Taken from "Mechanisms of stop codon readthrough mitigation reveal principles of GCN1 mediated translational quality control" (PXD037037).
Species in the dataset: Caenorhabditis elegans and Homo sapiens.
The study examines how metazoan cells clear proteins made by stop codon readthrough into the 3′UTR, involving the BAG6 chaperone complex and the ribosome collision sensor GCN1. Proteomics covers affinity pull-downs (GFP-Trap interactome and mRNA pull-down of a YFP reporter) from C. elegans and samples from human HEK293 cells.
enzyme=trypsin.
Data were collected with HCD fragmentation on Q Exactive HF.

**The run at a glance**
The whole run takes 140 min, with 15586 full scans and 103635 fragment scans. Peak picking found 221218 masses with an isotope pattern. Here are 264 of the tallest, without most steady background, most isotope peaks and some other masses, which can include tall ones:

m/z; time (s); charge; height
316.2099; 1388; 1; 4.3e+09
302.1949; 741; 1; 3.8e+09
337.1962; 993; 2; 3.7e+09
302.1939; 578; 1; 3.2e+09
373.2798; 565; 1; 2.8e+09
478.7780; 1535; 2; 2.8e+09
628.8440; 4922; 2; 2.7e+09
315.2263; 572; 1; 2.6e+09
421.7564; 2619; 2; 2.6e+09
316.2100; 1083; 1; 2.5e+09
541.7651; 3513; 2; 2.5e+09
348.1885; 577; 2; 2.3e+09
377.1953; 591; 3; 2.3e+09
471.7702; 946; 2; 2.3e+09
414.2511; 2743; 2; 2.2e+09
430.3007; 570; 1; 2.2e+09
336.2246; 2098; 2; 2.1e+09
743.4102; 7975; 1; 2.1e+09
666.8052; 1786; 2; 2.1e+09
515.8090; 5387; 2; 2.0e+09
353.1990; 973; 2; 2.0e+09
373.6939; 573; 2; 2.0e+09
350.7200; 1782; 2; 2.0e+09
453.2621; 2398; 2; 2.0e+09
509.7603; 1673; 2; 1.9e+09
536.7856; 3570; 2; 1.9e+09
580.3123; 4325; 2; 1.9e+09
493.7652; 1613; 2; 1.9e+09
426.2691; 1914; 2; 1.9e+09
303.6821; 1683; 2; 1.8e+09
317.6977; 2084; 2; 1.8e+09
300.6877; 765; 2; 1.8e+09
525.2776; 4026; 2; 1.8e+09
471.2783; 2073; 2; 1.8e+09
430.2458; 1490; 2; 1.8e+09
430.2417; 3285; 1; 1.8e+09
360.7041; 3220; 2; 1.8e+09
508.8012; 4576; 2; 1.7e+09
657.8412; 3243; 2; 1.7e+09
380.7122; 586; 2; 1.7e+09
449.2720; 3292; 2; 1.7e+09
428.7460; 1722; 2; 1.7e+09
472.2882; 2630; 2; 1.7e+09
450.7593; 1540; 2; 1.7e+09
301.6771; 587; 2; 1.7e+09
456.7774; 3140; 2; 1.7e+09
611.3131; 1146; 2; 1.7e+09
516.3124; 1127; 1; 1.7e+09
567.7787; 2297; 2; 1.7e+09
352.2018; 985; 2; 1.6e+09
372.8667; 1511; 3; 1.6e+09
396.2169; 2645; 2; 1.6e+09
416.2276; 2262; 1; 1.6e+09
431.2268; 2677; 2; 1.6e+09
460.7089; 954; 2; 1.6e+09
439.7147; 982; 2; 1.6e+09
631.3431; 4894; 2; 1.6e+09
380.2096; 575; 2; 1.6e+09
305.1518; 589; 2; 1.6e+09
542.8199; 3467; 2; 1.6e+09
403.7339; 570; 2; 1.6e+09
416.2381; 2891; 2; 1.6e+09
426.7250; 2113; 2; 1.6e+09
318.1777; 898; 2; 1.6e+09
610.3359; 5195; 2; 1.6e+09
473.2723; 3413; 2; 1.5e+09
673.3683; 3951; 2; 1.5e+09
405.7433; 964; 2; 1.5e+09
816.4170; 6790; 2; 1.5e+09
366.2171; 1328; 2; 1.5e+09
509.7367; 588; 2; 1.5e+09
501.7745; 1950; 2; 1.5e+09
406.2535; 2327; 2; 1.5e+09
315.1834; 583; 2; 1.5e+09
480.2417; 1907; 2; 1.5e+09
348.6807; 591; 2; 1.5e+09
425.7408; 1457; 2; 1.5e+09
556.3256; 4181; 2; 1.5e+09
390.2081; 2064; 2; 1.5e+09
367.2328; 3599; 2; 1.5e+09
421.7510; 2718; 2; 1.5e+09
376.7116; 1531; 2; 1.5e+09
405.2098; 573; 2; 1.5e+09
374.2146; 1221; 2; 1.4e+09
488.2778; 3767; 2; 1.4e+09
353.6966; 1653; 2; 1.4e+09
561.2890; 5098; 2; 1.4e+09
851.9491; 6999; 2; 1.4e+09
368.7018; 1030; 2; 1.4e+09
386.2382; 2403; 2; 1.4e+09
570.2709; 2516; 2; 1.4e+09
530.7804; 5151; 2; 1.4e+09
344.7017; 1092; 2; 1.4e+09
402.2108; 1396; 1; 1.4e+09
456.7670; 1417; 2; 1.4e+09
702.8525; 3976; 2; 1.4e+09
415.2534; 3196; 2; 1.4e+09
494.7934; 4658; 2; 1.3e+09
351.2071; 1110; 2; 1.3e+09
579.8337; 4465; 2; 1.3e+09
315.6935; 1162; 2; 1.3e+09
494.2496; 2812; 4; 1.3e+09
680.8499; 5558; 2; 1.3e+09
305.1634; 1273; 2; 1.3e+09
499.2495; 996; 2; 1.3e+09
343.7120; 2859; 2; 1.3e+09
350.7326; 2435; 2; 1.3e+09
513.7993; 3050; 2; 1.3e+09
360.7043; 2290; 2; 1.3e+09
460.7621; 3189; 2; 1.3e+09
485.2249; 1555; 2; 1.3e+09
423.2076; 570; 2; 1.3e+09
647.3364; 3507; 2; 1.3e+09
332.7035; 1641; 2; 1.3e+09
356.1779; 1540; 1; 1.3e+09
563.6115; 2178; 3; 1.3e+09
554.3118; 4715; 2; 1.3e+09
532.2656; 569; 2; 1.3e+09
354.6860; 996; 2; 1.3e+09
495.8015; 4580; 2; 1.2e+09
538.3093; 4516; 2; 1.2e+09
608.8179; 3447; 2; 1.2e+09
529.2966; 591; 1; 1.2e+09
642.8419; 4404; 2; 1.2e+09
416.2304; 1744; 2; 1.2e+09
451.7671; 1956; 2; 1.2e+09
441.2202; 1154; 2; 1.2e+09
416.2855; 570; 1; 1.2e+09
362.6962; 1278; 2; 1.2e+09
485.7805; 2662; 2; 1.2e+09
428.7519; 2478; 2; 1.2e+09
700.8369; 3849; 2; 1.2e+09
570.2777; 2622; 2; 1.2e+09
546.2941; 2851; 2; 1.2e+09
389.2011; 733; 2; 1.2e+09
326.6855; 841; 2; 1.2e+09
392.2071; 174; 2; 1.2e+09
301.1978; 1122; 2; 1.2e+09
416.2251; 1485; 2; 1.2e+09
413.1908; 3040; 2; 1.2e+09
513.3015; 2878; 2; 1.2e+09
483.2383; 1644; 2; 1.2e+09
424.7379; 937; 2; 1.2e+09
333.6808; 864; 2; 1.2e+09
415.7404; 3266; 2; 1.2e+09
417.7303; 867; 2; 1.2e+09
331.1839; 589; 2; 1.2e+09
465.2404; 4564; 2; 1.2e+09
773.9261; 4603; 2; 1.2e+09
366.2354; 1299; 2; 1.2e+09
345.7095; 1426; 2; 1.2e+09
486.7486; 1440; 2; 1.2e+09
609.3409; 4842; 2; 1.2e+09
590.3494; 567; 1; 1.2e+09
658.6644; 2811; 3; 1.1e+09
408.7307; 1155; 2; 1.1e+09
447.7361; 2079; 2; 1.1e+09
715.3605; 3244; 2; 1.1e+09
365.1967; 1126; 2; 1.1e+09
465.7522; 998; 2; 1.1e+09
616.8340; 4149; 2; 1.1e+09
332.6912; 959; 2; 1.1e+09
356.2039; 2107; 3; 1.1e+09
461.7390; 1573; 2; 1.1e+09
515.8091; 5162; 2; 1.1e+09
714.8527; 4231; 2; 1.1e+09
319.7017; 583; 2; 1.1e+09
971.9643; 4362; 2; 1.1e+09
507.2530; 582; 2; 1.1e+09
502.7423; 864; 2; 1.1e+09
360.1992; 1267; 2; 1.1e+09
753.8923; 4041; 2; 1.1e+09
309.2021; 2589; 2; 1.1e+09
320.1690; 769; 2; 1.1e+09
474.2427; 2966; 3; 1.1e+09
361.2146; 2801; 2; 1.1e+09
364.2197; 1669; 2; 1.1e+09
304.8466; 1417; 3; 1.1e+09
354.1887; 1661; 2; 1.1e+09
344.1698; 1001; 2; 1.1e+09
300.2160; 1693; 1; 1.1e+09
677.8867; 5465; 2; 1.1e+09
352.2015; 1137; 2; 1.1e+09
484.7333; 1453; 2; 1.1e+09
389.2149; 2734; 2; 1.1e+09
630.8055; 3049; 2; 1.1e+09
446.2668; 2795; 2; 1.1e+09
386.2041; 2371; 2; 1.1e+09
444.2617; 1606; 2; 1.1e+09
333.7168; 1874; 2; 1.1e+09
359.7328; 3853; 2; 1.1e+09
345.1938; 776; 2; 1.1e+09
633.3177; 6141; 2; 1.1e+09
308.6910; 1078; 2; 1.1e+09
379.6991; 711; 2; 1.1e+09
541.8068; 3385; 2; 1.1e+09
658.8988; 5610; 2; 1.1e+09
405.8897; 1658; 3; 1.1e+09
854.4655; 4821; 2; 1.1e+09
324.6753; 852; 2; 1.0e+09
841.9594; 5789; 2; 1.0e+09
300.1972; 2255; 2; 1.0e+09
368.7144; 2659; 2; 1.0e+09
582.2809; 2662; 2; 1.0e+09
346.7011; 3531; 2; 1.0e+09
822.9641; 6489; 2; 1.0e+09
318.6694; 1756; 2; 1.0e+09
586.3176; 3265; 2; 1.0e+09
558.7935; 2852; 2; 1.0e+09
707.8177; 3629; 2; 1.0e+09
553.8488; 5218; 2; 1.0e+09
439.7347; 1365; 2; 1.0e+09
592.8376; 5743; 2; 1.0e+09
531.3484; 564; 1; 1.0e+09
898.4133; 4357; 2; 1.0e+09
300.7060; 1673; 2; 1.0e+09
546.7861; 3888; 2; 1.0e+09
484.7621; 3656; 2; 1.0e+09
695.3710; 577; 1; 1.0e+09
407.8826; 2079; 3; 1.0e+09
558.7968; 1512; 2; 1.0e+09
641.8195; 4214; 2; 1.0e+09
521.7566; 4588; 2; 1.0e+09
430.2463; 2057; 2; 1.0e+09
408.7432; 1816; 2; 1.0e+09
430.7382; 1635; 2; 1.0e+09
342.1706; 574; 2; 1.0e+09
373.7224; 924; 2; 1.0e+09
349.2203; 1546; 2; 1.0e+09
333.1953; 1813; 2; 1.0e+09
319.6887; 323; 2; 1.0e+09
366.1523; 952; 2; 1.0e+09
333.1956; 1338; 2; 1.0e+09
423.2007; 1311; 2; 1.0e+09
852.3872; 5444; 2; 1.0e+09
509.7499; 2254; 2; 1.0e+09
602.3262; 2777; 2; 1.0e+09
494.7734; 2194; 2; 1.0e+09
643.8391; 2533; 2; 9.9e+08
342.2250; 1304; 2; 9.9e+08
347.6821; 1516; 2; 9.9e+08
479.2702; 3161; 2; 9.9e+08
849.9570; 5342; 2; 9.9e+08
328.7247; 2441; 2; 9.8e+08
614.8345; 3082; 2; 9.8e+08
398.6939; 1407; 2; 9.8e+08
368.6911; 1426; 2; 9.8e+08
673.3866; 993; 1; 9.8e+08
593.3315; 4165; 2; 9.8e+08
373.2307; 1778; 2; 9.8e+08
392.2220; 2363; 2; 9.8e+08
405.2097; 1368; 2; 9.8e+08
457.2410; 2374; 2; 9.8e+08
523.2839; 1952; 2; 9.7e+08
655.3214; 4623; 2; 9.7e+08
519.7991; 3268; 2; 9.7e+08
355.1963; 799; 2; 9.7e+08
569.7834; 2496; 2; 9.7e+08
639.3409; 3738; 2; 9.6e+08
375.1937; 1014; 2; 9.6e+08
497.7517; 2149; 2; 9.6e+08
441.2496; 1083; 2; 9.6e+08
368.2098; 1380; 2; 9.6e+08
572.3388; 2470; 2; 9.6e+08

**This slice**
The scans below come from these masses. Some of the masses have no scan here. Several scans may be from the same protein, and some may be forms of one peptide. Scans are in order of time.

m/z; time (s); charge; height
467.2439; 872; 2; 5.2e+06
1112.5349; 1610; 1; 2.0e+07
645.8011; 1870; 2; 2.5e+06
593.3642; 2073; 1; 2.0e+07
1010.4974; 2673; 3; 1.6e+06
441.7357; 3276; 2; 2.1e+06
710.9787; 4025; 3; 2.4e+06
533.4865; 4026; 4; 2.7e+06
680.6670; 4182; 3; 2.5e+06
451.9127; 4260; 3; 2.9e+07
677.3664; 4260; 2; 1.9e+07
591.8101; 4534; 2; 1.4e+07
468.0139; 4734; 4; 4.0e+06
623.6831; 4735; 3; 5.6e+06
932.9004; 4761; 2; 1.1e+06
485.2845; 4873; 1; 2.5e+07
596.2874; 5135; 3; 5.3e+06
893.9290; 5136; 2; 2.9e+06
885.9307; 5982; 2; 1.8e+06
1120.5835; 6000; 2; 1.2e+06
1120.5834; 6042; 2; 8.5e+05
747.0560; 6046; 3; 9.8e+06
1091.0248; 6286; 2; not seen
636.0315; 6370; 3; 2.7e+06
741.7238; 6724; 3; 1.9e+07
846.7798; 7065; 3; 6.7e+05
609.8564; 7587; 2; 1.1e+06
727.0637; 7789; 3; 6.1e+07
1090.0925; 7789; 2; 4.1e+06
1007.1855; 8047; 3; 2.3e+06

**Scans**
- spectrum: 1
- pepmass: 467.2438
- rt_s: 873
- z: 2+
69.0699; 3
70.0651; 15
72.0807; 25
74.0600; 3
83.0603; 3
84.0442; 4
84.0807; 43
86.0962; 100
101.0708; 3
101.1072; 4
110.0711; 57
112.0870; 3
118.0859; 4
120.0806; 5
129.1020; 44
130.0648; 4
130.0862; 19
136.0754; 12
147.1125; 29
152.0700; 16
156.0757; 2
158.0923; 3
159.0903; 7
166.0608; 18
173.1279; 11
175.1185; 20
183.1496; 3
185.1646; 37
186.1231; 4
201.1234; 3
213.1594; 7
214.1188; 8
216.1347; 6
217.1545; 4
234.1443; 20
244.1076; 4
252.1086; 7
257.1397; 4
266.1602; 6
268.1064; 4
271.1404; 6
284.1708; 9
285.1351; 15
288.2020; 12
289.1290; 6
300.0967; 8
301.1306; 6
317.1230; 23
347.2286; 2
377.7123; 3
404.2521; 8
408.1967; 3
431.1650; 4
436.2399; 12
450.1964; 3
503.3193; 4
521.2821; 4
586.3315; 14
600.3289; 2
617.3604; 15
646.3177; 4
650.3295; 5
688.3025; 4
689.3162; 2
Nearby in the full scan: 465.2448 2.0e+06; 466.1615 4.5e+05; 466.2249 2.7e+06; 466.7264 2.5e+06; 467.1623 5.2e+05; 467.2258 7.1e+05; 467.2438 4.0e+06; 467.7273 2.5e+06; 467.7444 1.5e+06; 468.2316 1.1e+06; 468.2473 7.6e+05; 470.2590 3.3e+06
Peak annotations: imm(V) at 72.0807, imm(K-NH3) at 84.0807, imm(L/I) at 86.0962, imm(K) at 101.1072, imm(H) at 110.0711, y1-H2O+ at 129.1020, y1-NH3+ at 130.0862, imm(Y) at 136.0754, y1+ at 147.1125, internal LS-CO at 173.1279, internal NV-CO at 186.1231, internal LS at 201.1234, internal NV at 214.1188, y2-H2O+ at 216.1347, y2+ at 234.1443, internal NVG at 271.1404, a2+ at 289.1290, b2+ at 317.1230, y3+ at 347.2286, y4+ at 404.2521, b3+ at 431.1650, y5+ at 503.3193, y6-NH3+ at 600.3289, y6+ at 617.3604
Matches:
  YH[Oxidation]NVGLSK	moderate
Source protein: Heterogeneous nuclear ribonucleoprotein D0 (HNRNPD, Q14103, Homo sapiens), if the peptide is right

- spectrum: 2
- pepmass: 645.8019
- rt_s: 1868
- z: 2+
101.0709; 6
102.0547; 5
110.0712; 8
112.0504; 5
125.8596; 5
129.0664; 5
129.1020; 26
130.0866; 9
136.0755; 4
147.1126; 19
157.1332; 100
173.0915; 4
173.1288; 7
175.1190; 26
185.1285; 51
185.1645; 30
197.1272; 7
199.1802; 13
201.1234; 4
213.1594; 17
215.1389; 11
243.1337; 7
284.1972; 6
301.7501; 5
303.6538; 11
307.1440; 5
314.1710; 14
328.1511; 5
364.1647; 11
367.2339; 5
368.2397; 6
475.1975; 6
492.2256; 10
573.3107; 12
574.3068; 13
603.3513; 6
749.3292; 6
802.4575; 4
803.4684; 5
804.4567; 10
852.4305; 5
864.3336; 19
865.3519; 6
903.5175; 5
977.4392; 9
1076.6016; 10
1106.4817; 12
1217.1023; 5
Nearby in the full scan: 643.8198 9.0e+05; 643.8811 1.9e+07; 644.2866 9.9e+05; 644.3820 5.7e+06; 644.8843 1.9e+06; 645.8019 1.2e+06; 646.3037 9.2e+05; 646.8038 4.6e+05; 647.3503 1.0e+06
Peak annotations: imm(Q) at 101.0709, imm(E) at 102.0547, y1-H2O+ at 129.1020, y1-NH3+ at 130.0866, y1+ at 147.1126, a2+ at 157.1332, b2+ at 185.1285, internal IE-CO at 215.1389, internal IE at 243.1337, y2+ at 307.1440, b3+ at 314.1710, y3+ at 364.1647, y4-NH3+ at 475.1975, y4+ at 492.2256, y6+ at 749.3292, y8+ at 977.4392, y9+ at 1106.4817
Matches:
  AIEIDEQQGC[Carbamidomethyl]K	very high
Source protein: FGFR1 oncogene partner 2 (FGFR1OP2, Q9NVK5, Homo sapiens)

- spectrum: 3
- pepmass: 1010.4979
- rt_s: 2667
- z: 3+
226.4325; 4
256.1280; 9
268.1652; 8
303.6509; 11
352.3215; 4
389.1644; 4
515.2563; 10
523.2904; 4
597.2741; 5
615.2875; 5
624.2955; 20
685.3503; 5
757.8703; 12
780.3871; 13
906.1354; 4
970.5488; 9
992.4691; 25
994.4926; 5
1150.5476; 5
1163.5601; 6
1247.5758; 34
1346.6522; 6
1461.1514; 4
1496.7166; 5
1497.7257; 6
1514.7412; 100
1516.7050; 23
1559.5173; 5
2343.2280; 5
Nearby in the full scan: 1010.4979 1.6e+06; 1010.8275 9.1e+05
Peak annotations: nothing assigned
Matches: unassigned

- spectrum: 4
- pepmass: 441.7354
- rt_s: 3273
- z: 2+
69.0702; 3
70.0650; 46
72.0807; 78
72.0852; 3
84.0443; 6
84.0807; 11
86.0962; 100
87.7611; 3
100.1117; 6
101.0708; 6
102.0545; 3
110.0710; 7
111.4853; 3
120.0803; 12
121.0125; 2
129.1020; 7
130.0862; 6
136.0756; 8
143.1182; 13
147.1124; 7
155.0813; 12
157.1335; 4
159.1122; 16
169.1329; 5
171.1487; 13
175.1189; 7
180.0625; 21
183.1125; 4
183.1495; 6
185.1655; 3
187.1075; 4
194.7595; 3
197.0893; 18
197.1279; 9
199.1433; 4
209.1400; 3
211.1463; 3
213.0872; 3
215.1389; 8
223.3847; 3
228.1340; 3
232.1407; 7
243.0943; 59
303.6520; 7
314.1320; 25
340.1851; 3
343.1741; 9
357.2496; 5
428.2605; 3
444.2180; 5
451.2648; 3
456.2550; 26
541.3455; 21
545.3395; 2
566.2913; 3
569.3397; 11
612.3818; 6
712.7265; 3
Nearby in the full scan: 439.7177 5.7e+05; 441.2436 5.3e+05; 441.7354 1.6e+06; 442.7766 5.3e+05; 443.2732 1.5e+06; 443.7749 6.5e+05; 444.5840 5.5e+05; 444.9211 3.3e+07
Peak annotations: imm(P) at 70.0650, imm(E-H2O) at 84.0443, imm(L/I) at 86.0962, imm(E) at 102.0545, y1+ at 175.1189, b3+ at 314.1320, internal EPI at 340.1851, y4+ at 456.2550, y5+ at 569.3397
Matches:
  SEPISPPR	moderate
Source protein: Myocyte-specific enhancer factor 2A (MEF2A, Q02078, Homo sapiens), if the peptide is right

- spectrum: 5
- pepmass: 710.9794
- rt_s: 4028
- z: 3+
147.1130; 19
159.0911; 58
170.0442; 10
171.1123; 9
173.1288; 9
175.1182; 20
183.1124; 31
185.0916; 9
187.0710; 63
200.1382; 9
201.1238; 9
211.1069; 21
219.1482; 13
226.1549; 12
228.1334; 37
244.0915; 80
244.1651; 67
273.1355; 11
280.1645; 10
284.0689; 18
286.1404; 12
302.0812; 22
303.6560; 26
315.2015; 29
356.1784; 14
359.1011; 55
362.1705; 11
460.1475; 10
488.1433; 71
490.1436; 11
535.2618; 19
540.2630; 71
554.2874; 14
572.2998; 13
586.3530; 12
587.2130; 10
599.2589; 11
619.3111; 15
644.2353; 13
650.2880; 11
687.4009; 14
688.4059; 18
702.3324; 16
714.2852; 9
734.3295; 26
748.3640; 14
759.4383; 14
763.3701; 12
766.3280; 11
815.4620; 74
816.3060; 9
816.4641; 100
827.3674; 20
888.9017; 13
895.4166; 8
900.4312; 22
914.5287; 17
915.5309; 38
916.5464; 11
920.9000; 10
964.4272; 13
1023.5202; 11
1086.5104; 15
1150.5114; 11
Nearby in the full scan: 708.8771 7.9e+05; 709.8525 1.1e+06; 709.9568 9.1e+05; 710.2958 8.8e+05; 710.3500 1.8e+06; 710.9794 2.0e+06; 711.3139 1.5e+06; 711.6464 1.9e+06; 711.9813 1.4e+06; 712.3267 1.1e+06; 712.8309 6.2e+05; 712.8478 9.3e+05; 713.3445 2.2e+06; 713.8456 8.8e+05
Peak annotations: imm(W) at 159.0911, y1+ at 175.1182, a2+ at 200.1382, b2-NH3+ at 211.1069, b2+ at 228.1334, y4-CH4SO+ at 535.2618, y4+ at 599.2589, y5-CH4SO+ at 650.2880, y5+ at 714.2852, y11-CH4SO++ at 734.3295, y6-CH4SO+ at 763.3701, y11++ at 766.3280, y6+ at 827.3674, y7-CH4SO+ at 900.4312, y7+ at 964.4272, y8-CH4SO+ at 1086.5104, y8+ at 1150.5114
Matches:
  LNWGEPM[Oxidation]HWHLDM[Oxidation]YNR	high
Source protein: NADH dehydrogenase [ubiquinone] 1 beta subcomplex subunit 8, mitochondrial (NDUFB8, O95169, Homo sapiens)
Likely interfering peptide: C[Carbamidomethyl]TGGEVGATSALAPK, 2+, precursor 709.85. Ions: y1+ at 147.1130, y2+ at 244.1651, y3+ at 315.2015, y6+ at 586.3530, y7+ at 687.4009, y9+ at 815.4620, y10+ at 914.5287

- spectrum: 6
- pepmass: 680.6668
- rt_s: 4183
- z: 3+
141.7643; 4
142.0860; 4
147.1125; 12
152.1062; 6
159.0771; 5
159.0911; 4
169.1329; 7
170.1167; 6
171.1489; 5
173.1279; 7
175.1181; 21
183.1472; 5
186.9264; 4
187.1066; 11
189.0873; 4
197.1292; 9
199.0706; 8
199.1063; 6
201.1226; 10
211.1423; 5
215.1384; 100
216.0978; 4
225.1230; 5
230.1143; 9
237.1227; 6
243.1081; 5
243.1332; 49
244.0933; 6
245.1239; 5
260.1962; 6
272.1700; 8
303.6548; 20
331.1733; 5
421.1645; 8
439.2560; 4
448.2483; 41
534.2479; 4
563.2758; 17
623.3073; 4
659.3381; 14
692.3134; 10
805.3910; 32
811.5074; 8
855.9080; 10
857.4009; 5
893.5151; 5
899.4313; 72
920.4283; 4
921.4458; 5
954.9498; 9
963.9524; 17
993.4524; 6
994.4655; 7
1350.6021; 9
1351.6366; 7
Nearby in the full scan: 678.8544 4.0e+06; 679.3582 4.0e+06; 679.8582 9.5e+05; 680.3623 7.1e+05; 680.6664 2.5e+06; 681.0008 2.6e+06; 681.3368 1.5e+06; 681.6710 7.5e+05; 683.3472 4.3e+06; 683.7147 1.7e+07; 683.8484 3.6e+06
Peak annotations: y1+ at 175.1181, internal SV at 187.1066, internal ST at 189.0873, a2+ at 215.1384, internal QD-CO at 216.0978, b2-H2O+ at 225.1230, b2+ at 243.1332, internal QD at 244.0933, y2-NH3+ at 245.1239, y4+ at 448.2483, y5+ at 563.2758, y11++ at 659.3381, y6+ at 692.3134, y14++ at 855.9080, y15++ at 899.4313, y8+ at 920.4283, y16-H2O++ at 954.9498, y16++ at 963.9524
Matches:
  LESTYEIRQDIEDSVSR	very high
Source protein: RNA helicase aquarius (AQR, O60306, Homo sapiens)

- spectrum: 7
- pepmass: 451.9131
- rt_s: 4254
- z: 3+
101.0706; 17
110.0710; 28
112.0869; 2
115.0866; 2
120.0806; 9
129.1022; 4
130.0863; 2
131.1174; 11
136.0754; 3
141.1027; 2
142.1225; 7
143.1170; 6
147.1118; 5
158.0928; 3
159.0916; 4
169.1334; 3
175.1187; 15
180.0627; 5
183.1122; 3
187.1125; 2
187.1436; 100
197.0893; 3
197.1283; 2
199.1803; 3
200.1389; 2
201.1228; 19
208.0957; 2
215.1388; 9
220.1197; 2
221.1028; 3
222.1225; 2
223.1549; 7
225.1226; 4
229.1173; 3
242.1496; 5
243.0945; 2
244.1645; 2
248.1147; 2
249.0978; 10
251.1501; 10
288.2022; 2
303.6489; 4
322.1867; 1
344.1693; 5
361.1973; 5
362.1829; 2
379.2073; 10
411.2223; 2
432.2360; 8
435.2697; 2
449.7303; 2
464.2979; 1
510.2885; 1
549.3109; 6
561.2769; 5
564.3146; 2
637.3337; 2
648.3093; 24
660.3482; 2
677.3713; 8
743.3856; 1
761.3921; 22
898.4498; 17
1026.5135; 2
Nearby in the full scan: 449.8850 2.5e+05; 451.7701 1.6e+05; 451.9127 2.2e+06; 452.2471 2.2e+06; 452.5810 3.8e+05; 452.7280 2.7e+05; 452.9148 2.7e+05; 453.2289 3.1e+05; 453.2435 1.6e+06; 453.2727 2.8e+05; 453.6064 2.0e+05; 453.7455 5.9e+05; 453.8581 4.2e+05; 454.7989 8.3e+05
Peak annotations: imm(Q) at 101.0706, imm(H) at 110.0710, imm(R-NH3) at 112.0869, y1-NH3+ at 158.0928, imm(W) at 159.0916, y1+ at 175.1187, internal LS-H2O at 183.1122, a2+ at 187.1436, b2-H2O+ at 197.1283, internal LS at 201.1228, b2+ at 215.1388, internal HL-CO at 223.1549, internal LQ at 242.1496, internal HL at 251.1501, y2-NH3+ at 344.1693, y2+ at 361.1973, internal LQH at 379.2073, y3+ at 432.2360, y7++ at 449.7303, y4+ at 561.2769, y5+ at 648.3093, precursor++ at 677.3713, y6-H2O+ at 743.3856, y6+ at 761.3921, y7+ at 898.4498, y8+ at 1026.5135
Matches:
  TILQHLSEAWR	very high
Source protein: Pre-mRNA-processing-splicing factor 8 (PRPF8, Q6P2Q9, Homo sapiens)

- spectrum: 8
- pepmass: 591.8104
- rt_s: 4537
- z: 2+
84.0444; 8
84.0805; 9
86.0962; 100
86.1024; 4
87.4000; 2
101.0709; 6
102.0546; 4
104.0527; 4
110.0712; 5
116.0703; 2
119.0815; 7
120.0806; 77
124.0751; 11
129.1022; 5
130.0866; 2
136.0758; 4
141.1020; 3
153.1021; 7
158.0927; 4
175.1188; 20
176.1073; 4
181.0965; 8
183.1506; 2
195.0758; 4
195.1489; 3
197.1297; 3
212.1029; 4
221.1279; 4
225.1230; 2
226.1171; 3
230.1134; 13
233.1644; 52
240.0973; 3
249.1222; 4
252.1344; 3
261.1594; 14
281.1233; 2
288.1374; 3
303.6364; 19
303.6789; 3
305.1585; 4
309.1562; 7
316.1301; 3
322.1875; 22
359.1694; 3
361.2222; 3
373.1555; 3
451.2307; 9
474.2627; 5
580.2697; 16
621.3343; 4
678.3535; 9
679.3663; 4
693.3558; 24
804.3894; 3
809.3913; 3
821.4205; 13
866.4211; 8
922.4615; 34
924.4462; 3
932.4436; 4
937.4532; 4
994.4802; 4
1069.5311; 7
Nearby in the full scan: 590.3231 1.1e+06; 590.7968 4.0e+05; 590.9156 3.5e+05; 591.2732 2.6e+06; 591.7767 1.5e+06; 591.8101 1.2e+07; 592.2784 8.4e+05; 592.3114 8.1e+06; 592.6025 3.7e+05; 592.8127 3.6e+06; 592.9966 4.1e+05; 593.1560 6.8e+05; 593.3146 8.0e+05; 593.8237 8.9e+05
Peak annotations: imm(E-H2O) at 84.0444, imm(L/I) at 86.0962, imm(Q) at 101.0709, imm(E) at 102.0546, imm(F) at 120.0806, y1-NH3+ at 158.0927, y1+ at 175.1188, internal TQ-H2O at 212.1029, internal FT-CO at 221.1279, internal TQ at 230.1134, a2+ at 233.1644, internal FT at 249.1222, b2+ at 261.1594, y2-NH3+ at 305.1585, y2+ at 322.1875, y3+ at 451.2307, y4+ at 580.2697, y5+ at 693.3558, y6-NH3+ at 804.3894, y6+ at 821.4205, y7+ at 922.4615, y8+ at 1069.5311
Matches:
  IFTQLEEFR	very high
Source protein: RNA helicase aquarius (AQR, O60306, Homo sapiens)

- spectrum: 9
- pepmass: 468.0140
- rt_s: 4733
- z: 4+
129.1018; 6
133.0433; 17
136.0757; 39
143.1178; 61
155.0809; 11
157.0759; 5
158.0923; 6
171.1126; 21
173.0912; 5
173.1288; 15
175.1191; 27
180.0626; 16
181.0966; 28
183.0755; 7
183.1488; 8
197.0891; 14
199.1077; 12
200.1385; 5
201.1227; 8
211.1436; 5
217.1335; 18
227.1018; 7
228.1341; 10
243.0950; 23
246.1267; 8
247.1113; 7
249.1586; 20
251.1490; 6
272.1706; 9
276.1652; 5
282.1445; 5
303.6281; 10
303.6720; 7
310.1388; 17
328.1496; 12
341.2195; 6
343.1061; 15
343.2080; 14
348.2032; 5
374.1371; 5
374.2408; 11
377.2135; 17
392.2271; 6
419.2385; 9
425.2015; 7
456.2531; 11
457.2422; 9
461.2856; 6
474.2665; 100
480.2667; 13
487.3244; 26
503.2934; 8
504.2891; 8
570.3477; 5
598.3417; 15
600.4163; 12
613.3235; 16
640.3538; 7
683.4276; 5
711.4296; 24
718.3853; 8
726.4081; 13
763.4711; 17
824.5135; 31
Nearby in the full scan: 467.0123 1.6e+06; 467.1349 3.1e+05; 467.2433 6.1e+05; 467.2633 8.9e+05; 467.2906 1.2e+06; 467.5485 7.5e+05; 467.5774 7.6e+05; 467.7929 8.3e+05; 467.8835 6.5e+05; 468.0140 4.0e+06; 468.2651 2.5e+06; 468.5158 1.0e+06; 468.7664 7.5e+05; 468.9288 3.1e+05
Peak annotations: y1-NH3+ at 158.0923, y1+ at 175.1191, a2+ at 183.1488, b2+ at 211.1436, y2+ at 276.1652, internal PTE-H2O at 310.1388, internal PTE at 328.1496, b3+ at 348.2032, y3+ at 377.2135, internal PTEP at 425.2015, y4-H2O+ at 456.2531, y4-NH3+ at 457.2422, b4+ at 461.2856, y4+ at 474.2665, a5+ at 570.3477, b5+ at 598.3417, b6+ at 711.4296, y6+ at 718.3853, b7+ at 824.5135
Matches:
  PLHLHIIPTEPFPTTR	very high
Source protein: RNA helicase aquarius (AQR, O60306, Homo sapiens)

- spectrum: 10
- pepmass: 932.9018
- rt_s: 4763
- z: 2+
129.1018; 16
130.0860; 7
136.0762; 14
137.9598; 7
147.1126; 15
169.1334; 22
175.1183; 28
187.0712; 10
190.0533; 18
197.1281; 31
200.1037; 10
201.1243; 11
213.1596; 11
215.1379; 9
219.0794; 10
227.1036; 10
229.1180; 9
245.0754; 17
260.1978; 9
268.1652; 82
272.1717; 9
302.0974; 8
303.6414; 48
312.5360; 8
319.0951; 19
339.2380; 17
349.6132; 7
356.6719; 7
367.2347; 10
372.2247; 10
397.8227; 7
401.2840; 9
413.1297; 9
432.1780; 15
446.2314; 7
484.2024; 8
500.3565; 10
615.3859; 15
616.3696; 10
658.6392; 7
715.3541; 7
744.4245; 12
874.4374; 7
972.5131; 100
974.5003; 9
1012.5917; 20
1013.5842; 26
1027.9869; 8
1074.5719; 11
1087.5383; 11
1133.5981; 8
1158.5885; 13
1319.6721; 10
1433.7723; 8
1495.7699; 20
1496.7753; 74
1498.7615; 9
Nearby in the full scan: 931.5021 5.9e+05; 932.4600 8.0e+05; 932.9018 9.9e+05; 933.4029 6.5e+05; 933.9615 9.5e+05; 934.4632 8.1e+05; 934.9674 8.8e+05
Peak annotations: y1+ at 175.1183, b2+ at 187.0712, b3+ at 302.0974, y3+ at 401.2840, b4-H2O+ at 413.1297, y4+ at 500.3565, y5+ at 615.3859, y6+ at 744.4245, y8+ at 972.5131, y9+ at 1087.5383, y10+ at 1158.5885
Matches:
  GEDEEM[Oxidation]ADPMEDVIIR	very high
Source protein: RRP12-like protein (RRP12, Q5JTH9, Homo sapiens)

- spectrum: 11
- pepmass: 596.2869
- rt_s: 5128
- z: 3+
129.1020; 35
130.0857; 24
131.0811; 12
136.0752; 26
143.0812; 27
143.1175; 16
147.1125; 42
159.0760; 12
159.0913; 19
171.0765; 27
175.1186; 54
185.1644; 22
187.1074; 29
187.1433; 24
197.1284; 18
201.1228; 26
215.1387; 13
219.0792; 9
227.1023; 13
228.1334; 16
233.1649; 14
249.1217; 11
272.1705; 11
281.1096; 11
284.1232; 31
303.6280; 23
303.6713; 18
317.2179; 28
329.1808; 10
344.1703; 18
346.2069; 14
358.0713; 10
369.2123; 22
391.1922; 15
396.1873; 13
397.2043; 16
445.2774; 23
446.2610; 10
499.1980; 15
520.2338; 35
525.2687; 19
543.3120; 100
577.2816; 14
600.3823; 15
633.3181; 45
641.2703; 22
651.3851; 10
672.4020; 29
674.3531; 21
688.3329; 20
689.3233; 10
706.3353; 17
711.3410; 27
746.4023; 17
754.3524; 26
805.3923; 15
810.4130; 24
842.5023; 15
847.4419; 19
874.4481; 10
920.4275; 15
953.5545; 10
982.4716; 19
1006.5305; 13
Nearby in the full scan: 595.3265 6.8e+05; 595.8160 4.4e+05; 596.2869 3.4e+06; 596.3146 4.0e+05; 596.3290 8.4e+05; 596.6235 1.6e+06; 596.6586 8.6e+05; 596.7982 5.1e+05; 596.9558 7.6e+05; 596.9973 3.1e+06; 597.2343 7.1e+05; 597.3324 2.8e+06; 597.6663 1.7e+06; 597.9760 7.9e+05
Peak annotations: y1-H2O+ at 129.1020, y1-NH3+ at 130.0857, b2+ at 143.0812, y1+ at 147.1125, internal PEG at 284.1232, y3+ at 317.2179, internal PEGI at 397.2043, y4+ at 446.2610, internal VM[Oxidation]HD at 499.1980, y5+ at 543.3120, b6+ at 641.2703, y6+ at 674.3531, b7+ at 754.3524, y7+ at 805.3923, y8+ at 920.4275, b9+ at 982.4716
Matches:
  AAVM[Oxidation]HDILDMMPEGIK	very high
Source protein: Pre-mRNA-processing-splicing factor 8 (PRPF8, Q6P2Q9, Homo sapiens)

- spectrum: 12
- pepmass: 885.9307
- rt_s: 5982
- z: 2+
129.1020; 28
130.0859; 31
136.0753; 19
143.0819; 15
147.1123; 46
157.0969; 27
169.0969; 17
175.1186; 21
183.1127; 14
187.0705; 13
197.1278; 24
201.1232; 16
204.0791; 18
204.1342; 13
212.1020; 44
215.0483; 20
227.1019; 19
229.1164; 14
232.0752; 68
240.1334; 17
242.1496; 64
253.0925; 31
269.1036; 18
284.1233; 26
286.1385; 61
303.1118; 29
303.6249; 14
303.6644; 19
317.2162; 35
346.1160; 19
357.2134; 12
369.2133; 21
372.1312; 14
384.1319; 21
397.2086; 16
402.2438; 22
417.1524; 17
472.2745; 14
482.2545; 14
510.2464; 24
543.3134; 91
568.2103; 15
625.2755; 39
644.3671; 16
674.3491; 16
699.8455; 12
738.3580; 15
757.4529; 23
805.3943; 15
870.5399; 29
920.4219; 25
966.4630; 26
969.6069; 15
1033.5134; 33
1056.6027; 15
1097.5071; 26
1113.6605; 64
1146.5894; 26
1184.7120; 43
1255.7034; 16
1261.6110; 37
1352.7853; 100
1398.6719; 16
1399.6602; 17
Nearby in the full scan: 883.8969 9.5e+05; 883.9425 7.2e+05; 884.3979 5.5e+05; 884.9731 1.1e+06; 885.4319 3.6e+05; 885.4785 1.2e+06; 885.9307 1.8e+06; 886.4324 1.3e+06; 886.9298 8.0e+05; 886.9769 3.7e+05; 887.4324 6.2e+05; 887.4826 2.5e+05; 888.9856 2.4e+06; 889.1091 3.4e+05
Against scan 11, this peptide measures about 15.99 Da lighter. Shared peaks include that scan's b2+, y1+, y3+, y5+, y6+, y7+ and y8+. Moved by the same mass: scan 11's b6+ to 625.2755, b7+ to 738.3580, b9+ to 966.4630.
Peak annotations: y1-H2O+ at 129.1020, y1-NH3+ at 130.0859, b2+ at 143.0819, y1+ at 147.1123, b3+ at 242.1496, internal PEG at 284.1233, y3+ at 317.2162, internal MHD at 384.1319, internal PEGI at 397.2086, a5+ at 482.2545, b5+ at 510.2464, y5+ at 543.3134, b6+ at 625.2755, y6+ at 674.3491, y12++ at 699.8455, b7+ at 738.3580, y7+ at 805.3943, y8+ at 920.4219, b9+ at 966.4630, y9+ at 1033.5134, b10+ at 1097.5071, y10+ at 1146.5894, y11+ at 1261.6110, y12+ at 1398.6719
Matches:
  AAVMHDILDMMPEGIK	very high
Source protein: Pre-mRNA-processing-splicing factor 8 (PRPF8, Q6P2Q9, Homo sapiens)

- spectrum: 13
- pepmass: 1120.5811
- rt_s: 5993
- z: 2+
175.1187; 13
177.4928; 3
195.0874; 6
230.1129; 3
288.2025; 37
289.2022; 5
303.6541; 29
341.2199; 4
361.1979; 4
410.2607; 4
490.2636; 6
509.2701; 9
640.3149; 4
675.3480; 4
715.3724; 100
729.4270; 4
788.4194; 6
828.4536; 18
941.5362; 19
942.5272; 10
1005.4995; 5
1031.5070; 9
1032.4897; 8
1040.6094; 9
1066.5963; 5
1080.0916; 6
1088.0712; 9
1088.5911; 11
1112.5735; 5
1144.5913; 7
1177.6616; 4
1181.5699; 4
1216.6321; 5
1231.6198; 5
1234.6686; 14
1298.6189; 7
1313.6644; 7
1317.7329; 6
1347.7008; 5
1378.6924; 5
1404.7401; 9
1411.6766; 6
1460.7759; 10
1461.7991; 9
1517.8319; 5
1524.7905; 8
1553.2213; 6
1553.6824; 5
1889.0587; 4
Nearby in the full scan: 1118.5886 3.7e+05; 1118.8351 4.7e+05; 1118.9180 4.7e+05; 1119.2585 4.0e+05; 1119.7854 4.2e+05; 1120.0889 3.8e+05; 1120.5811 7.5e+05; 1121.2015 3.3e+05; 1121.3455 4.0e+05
Peak annotations: y1+ at 175.1187, internal GH at 195.0874, y2+ at 288.2025, internal IGGL at 341.2199, y4+ at 490.2636, b6-H2O+ at 509.2701, b7-H2O+ at 640.3149, y6+ at 715.3724, y7+ at 828.4536, y8+ at 941.5362, y9+ at 1040.6094, y10+ at 1177.6616, b13+ at 1298.6189, y12-CH4SO+ at 1317.7329, b14-CH4SO+ at 1347.7008, y14-CH4SO+ at 1517.8319, b15+ at 1524.7905
Matches:
  EIGGLGMLSM[Oxidation]GHVLIPQSDLR selected as M+1	moderate
  ELGGLGM[Oxidation]LSMGHVLIPQSDLR selected as M+1	very low
Source protein: Pre-mRNA-processing-splicing factor 8 (PRPF8, Q6P2Q9, Homo sapiens) (or a close relative)

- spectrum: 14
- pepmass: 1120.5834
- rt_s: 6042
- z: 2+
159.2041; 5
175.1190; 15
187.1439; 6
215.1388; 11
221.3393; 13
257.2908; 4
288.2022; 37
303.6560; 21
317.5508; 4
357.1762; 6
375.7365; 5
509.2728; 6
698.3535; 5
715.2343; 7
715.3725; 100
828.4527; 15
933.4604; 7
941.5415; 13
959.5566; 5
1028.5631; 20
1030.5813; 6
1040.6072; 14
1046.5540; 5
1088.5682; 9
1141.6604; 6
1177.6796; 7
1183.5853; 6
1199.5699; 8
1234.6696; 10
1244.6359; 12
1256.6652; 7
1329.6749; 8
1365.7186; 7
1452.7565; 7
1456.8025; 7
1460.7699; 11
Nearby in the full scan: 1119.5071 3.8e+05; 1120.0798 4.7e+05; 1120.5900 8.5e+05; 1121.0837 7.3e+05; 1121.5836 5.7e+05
Peak annotations: y1+ at 175.1190, a2+ at 215.1388, y2+ at 288.2022, b4+ at 357.1762, b6-H2O+ at 509.2728, y6-NH3+ at 698.3535, y6+ at 715.3725, y7+ at 828.4527, y8+ at 941.5415, y9+ at 1040.6072, y20-H2O++ at 1046.5540, y10+ at 1177.6796, b12+ at 1199.5699, y11+ at 1234.6696, y12+ at 1365.7186, y13+ at 1452.7565
Matches:
  ELGGLGM[Oxidation]LSMGHVLIPQSDLR selected as M+1	moderate
  EIGGLGM[Oxidation]LSMGHVLIPQSDLR selected as M+1	very low
I/L variants: identical fragment masses.
Source protein: Pre-mRNA-processing-splicing factor 8 (PRPF8, Q6P2Q9, Homo sapiens) (or a close relative)

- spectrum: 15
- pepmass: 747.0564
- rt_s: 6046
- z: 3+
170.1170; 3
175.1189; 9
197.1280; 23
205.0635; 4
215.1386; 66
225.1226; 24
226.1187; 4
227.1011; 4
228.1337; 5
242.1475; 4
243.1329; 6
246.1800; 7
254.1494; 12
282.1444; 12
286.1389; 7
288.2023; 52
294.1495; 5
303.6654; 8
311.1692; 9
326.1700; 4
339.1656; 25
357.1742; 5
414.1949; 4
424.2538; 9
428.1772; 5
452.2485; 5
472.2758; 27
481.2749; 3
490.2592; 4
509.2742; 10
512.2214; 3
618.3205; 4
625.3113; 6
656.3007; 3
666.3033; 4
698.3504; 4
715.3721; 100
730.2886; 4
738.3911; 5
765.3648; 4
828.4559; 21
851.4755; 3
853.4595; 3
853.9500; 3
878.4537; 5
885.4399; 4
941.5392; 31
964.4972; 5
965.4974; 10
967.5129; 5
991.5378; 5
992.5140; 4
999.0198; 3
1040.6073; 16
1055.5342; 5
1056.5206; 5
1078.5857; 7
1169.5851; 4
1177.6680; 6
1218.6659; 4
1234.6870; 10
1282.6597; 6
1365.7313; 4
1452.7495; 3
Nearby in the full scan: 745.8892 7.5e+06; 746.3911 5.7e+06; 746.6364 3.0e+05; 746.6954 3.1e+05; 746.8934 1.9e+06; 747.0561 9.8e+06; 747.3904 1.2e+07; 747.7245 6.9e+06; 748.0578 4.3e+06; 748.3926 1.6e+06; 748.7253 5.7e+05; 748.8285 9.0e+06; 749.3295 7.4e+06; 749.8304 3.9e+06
Peak annotations: y1+ at 175.1189, internal GM[Oxidation] at 205.0635, a2+ at 215.1386, b2-H2O+ at 225.1226, internal PQ at 226.1187, internal IGG at 228.1337, b2+ at 243.1329, b3-H2O+ at 282.1444, y2+ at 288.2023, b4-H2O+ at 339.1656, b4+ at 357.1742, internal PQSD at 428.1772, b5-H2O+ at 452.2485, y4+ at 490.2592, b6-H2O+ at 509.2742, y5+ at 618.3205, b7-H2O+ at 656.3007, y6-NH3+ at 698.3504, y6+ at 715.3721, y7+ at 828.4559, y8+ at 941.5392, y19++ at 999.0198, y9+ at 1040.6073, y10+ at 1177.6680, y11+ at 1234.6870, y12+ at 1365.7313, y13+ at 1452.7495
Matches:
  EIGGLGM[Oxidation]LSMGHVLIPQSDLR	low
  ELGGLGM[Oxidation]LSMGHVLIPQSDLR	low
I/L variants: identical fragment masses.
Source protein: Pre-mRNA-processing-splicing factor 8 (PRPF8, Q6P2Q9, Homo sapiens) (or a close relative)

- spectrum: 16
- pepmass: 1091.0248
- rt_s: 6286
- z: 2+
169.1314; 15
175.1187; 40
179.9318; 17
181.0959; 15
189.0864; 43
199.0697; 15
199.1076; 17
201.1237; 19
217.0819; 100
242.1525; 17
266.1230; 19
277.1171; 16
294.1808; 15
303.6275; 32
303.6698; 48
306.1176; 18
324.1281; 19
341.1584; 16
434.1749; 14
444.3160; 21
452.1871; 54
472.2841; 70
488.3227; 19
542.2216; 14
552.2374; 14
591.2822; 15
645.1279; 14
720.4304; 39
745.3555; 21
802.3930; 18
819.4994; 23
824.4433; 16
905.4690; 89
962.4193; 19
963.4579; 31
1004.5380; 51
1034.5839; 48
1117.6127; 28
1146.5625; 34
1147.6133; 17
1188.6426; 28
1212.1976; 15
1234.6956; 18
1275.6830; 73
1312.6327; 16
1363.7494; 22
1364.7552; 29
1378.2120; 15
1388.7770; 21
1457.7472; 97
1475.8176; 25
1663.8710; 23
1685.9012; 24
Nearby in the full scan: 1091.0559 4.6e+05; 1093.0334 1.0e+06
Peak annotations: y1+ at 175.1187, y4+ at 488.3227, y8+ at 905.4690, y9+ at 1004.5380, y10+ at 1117.6127, y11+ at 1188.6426, y12+ at 1275.6830, y13+ at 1388.7770, y14+ at 1475.8176, y16+ at 1663.8710
Matches:
  DDASESTSLSALVTNSDLSLR	very high
Source protein: FGFR1 oncogene partner 2 (FGFR1OP2, Q9NVK5, Homo sapiens)

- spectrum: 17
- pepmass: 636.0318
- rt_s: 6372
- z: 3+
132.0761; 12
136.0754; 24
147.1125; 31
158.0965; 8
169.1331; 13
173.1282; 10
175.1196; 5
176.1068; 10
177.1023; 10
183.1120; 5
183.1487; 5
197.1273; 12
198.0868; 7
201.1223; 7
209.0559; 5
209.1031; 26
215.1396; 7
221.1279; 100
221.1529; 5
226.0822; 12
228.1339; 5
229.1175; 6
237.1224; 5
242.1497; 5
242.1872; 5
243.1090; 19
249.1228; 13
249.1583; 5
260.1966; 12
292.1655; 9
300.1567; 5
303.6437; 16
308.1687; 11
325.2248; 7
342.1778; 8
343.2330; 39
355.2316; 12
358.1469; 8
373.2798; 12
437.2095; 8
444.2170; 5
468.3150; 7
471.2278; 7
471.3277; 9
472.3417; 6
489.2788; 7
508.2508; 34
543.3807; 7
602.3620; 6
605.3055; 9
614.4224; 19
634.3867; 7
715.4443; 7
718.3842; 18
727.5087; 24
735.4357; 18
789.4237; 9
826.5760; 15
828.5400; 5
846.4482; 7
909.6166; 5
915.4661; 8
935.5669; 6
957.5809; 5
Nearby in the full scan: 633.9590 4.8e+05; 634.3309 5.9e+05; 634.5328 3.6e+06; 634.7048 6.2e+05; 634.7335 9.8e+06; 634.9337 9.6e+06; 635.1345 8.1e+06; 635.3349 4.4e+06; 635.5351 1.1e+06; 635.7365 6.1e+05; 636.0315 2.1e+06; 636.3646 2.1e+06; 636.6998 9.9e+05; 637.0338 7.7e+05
Peak annotations: y1+ at 147.1125, b2+ at 209.1031, internal IAG at 242.1497, y2-H2O+ at 242.1872, y2+ at 260.1966, internal VEA at 300.1567, b3+ at 308.1687, internal VLAA at 355.2316, y3+ at 373.2798, b4+ at 437.2095, y4+ at 472.3417, b5+ at 508.2508, y5+ at 543.3807, b6+ at 605.3055, y6+ at 614.4224, b7+ at 718.3842, y7+ at 727.5087, y15++ at 735.4357, b8+ at 789.4237, y8+ at 826.5760, b9+ at 846.4482, y9-CH4SO+ at 909.6166, b10-H2O+ at 915.4661
Matches:
  AHVEAPIAGSM[Oxidation]VLAAVLLK	very high
Source protein: NADH-ubiquinone oxidoreductase chain 4 (MT-ND4, P03905, Homo sapiens)

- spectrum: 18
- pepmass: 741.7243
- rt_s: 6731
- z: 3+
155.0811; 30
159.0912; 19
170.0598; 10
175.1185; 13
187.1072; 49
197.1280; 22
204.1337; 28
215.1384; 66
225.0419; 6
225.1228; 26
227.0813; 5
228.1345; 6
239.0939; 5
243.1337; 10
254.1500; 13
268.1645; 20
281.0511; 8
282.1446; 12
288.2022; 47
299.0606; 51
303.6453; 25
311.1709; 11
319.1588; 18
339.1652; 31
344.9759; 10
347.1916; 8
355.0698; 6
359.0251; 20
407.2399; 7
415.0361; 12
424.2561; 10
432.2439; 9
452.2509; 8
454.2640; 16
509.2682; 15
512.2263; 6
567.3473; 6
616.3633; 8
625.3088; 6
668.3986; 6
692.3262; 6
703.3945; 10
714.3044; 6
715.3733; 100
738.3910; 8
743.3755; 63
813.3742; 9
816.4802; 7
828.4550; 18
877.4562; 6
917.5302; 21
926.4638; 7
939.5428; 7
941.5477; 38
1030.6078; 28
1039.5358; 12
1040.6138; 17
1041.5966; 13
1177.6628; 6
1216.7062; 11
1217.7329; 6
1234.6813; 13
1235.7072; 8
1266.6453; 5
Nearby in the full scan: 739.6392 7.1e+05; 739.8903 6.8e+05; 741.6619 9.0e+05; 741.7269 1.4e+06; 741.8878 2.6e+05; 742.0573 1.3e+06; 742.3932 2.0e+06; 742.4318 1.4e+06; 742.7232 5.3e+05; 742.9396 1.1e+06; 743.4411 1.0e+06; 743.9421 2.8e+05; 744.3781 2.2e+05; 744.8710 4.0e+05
Peak annotations: y1+ at 175.1185, a2+ at 215.1384, b2-H2O+ at 225.1228, internal IGG at 228.1345, b2+ at 243.1337, b3-H2O+ at 282.1446, y2+ at 288.2022, b4-H2O+ at 339.1652, internal GHVL at 407.2399, b5-H2O+ at 452.2509, b6-H2O+ at 509.2682, y6+ at 715.3733, y7+ at 828.4550, y16++ at 877.4562, y8+ at 941.5477, y9+ at 1040.6138, y10+ at 1177.6628, y11+ at 1234.6813
Matches:
  EIGGLGMLSMGHVLIPQSDLR	low
  ELGGLGMLSMGHVLIPQSDLR	low
I/L variants: identical fragment masses.
Source protein: Pre-mRNA-processing-splicing factor 8 (PRPF8, Q6P2Q9, Homo sapiens) (or a close relative)

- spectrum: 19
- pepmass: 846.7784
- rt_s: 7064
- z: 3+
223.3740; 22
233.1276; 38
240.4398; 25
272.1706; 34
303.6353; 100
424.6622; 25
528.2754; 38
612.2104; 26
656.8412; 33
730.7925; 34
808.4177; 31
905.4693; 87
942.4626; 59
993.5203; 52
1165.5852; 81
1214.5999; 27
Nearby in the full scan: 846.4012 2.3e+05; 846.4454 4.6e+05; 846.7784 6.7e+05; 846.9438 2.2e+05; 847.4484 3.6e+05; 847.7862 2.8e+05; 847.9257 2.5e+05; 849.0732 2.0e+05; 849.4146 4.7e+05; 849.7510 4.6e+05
Peak annotations: nothing assigned
Matches: no peptide assigned

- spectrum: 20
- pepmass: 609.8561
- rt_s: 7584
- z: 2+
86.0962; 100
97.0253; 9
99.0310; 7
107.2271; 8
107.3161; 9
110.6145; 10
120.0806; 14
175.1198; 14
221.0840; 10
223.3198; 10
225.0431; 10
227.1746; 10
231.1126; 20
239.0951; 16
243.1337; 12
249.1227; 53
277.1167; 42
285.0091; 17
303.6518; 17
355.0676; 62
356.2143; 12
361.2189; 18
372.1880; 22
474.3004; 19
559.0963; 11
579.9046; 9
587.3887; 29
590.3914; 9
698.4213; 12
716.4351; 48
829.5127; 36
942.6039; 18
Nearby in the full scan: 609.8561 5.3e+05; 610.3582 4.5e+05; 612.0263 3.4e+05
Peak annotations: imm(L/I) at 86.0962, imm(F) at 120.0806, y1+ at 175.1198, internal LL at 227.1746, internal LE at 243.1337, a2+ at 249.1227, b2+ at 277.1167, y3+ at 361.2189, b3-H2O+ at 372.1880, y4+ at 474.3004, y5+ at 587.3887, y6-H2O+ at 698.4213, y6+ at 716.4351, y7+ at 829.5127, y8+ at 942.6039
Matches:
  EFLLELLVSR	very high
Source protein: RNA helicase aquarius (AQR, O60306, Homo sapiens)

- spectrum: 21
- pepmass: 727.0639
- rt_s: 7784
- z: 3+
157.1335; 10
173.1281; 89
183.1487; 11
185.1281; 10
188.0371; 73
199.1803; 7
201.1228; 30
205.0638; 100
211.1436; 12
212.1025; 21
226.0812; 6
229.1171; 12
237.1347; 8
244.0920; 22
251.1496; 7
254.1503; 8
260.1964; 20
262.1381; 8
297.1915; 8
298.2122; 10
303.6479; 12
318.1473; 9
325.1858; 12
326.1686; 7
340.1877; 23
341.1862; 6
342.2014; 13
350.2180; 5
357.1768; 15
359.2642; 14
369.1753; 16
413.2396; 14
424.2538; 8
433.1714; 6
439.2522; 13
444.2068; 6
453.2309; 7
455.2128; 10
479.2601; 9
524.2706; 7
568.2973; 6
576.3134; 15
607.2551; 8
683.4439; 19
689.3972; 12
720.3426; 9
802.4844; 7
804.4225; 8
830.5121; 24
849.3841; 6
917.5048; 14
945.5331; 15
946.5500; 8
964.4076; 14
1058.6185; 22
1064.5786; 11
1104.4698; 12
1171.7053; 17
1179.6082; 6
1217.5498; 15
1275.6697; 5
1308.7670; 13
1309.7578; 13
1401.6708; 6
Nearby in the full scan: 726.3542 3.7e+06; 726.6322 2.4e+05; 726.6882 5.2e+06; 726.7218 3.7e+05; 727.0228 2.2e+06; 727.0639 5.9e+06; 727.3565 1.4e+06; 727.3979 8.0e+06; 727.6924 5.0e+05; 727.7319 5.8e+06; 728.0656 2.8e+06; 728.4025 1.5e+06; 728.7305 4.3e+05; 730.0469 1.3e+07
Peak annotations: b2+ at 205.0638, b3-CH4SO+ at 254.1503, y2+ at 260.1964, b3+ at 318.1473, internal PNI at 325.1858, internal LDP at 326.1686, internal PLE at 340.1877, internal LEV at 342.2014, internal VHL at 350.2180, y3+ at 359.2642, b4-CH4SO+ at 369.1753, internal PNIV at 424.2538, b4+ at 433.1714, internal LDPL at 439.2522, internal DPLE at 455.2128, internal LEVH at 479.2601, internal PLEVH at 576.3134, y6+ at 683.4439, internal PLEVHL at 689.3972, y7+ at 830.5121, y8+ at 945.5331, y9+ at 1058.6185, y10+ at 1171.7053, y11+ at 1308.7670
Matches:
  GM[Oxidation]LDPLEVHLLDFPNIVIK	very high
Source protein: Pre-mRNA-processing-splicing factor 8 (PRPF8, Q6P2Q9, Homo sapiens)

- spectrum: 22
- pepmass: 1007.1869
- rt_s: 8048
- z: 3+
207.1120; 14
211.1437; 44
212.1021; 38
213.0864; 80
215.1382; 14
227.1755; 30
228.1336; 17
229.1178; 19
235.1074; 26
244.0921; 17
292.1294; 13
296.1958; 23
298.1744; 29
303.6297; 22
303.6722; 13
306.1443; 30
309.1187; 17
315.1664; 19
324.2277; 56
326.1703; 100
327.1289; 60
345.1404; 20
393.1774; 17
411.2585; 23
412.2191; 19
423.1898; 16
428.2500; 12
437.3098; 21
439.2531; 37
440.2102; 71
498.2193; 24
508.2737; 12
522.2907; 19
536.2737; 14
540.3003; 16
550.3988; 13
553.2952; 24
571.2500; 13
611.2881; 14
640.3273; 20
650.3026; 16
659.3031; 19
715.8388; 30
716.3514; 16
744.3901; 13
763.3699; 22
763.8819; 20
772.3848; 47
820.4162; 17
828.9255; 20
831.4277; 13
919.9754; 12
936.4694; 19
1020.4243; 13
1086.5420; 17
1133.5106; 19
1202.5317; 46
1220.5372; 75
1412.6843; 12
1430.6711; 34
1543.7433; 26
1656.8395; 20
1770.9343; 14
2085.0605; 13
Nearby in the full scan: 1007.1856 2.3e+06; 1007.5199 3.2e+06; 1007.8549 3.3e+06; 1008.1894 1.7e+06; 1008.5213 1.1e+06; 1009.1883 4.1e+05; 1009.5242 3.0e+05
Peak annotations: internal FS-CO at 207.1120, internal PI at 211.1437, internal NP at 212.1021, internal PD at 213.0864, internal TL at 215.1382, internal IL at 227.1755, internal LN at 228.1336, internal DI at 229.1178, internal FS at 235.1074, b2+ at 244.0921, internal GFS at 292.1294, internal LSP at 298.1744, internal TGF at 306.1443, internal SLN at 315.1664, internal PIL at 324.2277, internal PDI at 326.1703, b3-H2O+ at 327.1289, b3+ at 345.1404, internal TGFS at 393.1774, internal LSPI at 411.2585, internal SLNP at 412.2191, internal LSLN at 428.2500, internal PILL at 437.3098, internal PDII at 439.2531, b4-H2O+ at 440.2102, y5+ at 498.2193, internal PDIIT at 540.3003, internal PILLL at 550.3988, b5-H2O+ at 571.2500, b11-H2O++ at 650.3026, b11++ at 659.3031, b12++ at 715.8388, b13-H2O++ at 763.3699, b13-NH3++ at 763.8819, b13++ at 772.3848, b14-NH3++ at 820.4162, b14++ at 828.9255, b16-H2O++ at 919.9754, y9+ at 936.4694, b8+ at 1020.4243, b9+ at 1133.5106, b10-H2O+ at 1202.5317, b10+ at 1220.5372, b12-H2O+ at 1412.6843, b12+ at 1430.6711, b13+ at 1543.7433, b14+ at 1656.8395
Matches:
  ENTLMFM[Oxidation]HLSPILLLSLNPDIITGFSS	high
Source protein: NADH-ubiquinone oxidoreductase chain 4 (MT-ND4, P03905, Homo sapiens)

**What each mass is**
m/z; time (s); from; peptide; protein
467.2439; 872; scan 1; YH[Oxidation]NVGLSK (uncertain); HNRNPD, if the peptide is right
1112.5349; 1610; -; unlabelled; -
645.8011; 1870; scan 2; AIEIDEQQGC[Carbamidomethyl]K; FGFR1OP2
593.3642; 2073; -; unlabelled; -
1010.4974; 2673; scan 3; unlabelled; -
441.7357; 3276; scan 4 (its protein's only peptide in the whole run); SEPISPPR (uncertain); MEF2A, if the peptide is right (rests on one peptide)
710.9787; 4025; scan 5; LNWGEPM[Oxidation]HWHLDM[Oxidation]YNR; NDUFB8
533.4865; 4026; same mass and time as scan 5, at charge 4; LNWGEPM[Oxidation]HWHLDM[Oxidation]YNR; NDUFB8
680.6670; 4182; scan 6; LESTYEIRQDIEDSVSR; AQR
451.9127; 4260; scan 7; TILQHLSEAWR; PRPF8
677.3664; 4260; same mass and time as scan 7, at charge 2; TILQHLSEAWR; PRPF8
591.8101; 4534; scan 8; IFTQLEEFR; AQR
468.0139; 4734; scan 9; PLHLHIIPTEPFPTTR; AQR
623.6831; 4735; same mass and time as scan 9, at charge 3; PLHLHIIPTEPFPTTR; AQR
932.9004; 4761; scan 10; GEDEEM[Oxidation]ADPMEDVIIR; RRP12
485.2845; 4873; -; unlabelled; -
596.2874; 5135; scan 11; AAVM[Oxidation]HDILDMMPEGIK; PRPF8
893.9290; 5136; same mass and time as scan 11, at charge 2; AAVM[Oxidation]HDILDMMPEGIK; PRPF8
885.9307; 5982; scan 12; AAVMHDILDMMPEGIK; PRPF8
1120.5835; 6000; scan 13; EIGGLGMLSM[Oxidation]GHVLIPQSDLR selected as M+1 (site uncertain); PRPF8 (or a close relative)
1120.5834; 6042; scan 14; ELGGLGM[Oxidation]LSMGHVLIPQSDLR selected as M+1 (I or L uncertain); PRPF8 (or a close relative)
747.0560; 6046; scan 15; EIGGLGM[Oxidation]LSMGHVLIPQSDLR (I or L uncertain); PRPF8 (or a close relative)
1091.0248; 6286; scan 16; DDASESTSLSALVTNSDLSLR; FGFR1OP2
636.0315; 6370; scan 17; AHVEAPIAGSM[Oxidation]VLAAVLLK; MT-ND4
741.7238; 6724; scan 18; EIGGLGMLSMGHVLIPQSDLR (I or L uncertain); PRPF8 (or a close relative)
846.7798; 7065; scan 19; unlabelled; -
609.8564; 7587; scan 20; EFLLELLVSR; AQR
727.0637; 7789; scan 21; GM[Oxidation]LDPLEVHLLDFPNIVIK; PRPF8
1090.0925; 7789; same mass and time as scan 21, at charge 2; GM[Oxidation]LDPLEVHLLDFPNIVIK; PRPF8
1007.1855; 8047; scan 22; ENTLMFM[Oxidation]HLSPILLLSLNPDIITGFSS; MT-ND4

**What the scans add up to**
- Scans 2 and 16: 2 peptides of FGFR1 oncogene partner 2 (FGFR1OP2, Q9NVK5, Homo sapiens). These scans cover residues 189-199 and 231-251 of its 253 residues.
- Scans 6, 8, 9 and 20: 4 peptides of RNA helicase aquarius (AQR, O60306, Homo sapiens). These scans cover residues 401-410, 475-491, 1004-1012 and 1327-1342 of its 1485 residues.
- Scans 7, 11, 12, 13, 14, 15, 18 and 21: 5 peptides of Pre-mRNA-processing-splicing factor 8 (PRPF8, Q6P2Q9, Homo sapiens). These scans cover residues 687-702, 708-718, 1321-1341 and 1867-1885 of its 2335 residues. 2 of the peptides could also come from a close relative.
- Scans 17 and 22: 2 peptides of NADH-ubiquinone oxidoreductase chain 4 (MT-ND4, P03905, Homo sapiens). These scans cover residues 219-237 and 433-459 of its 459 residues.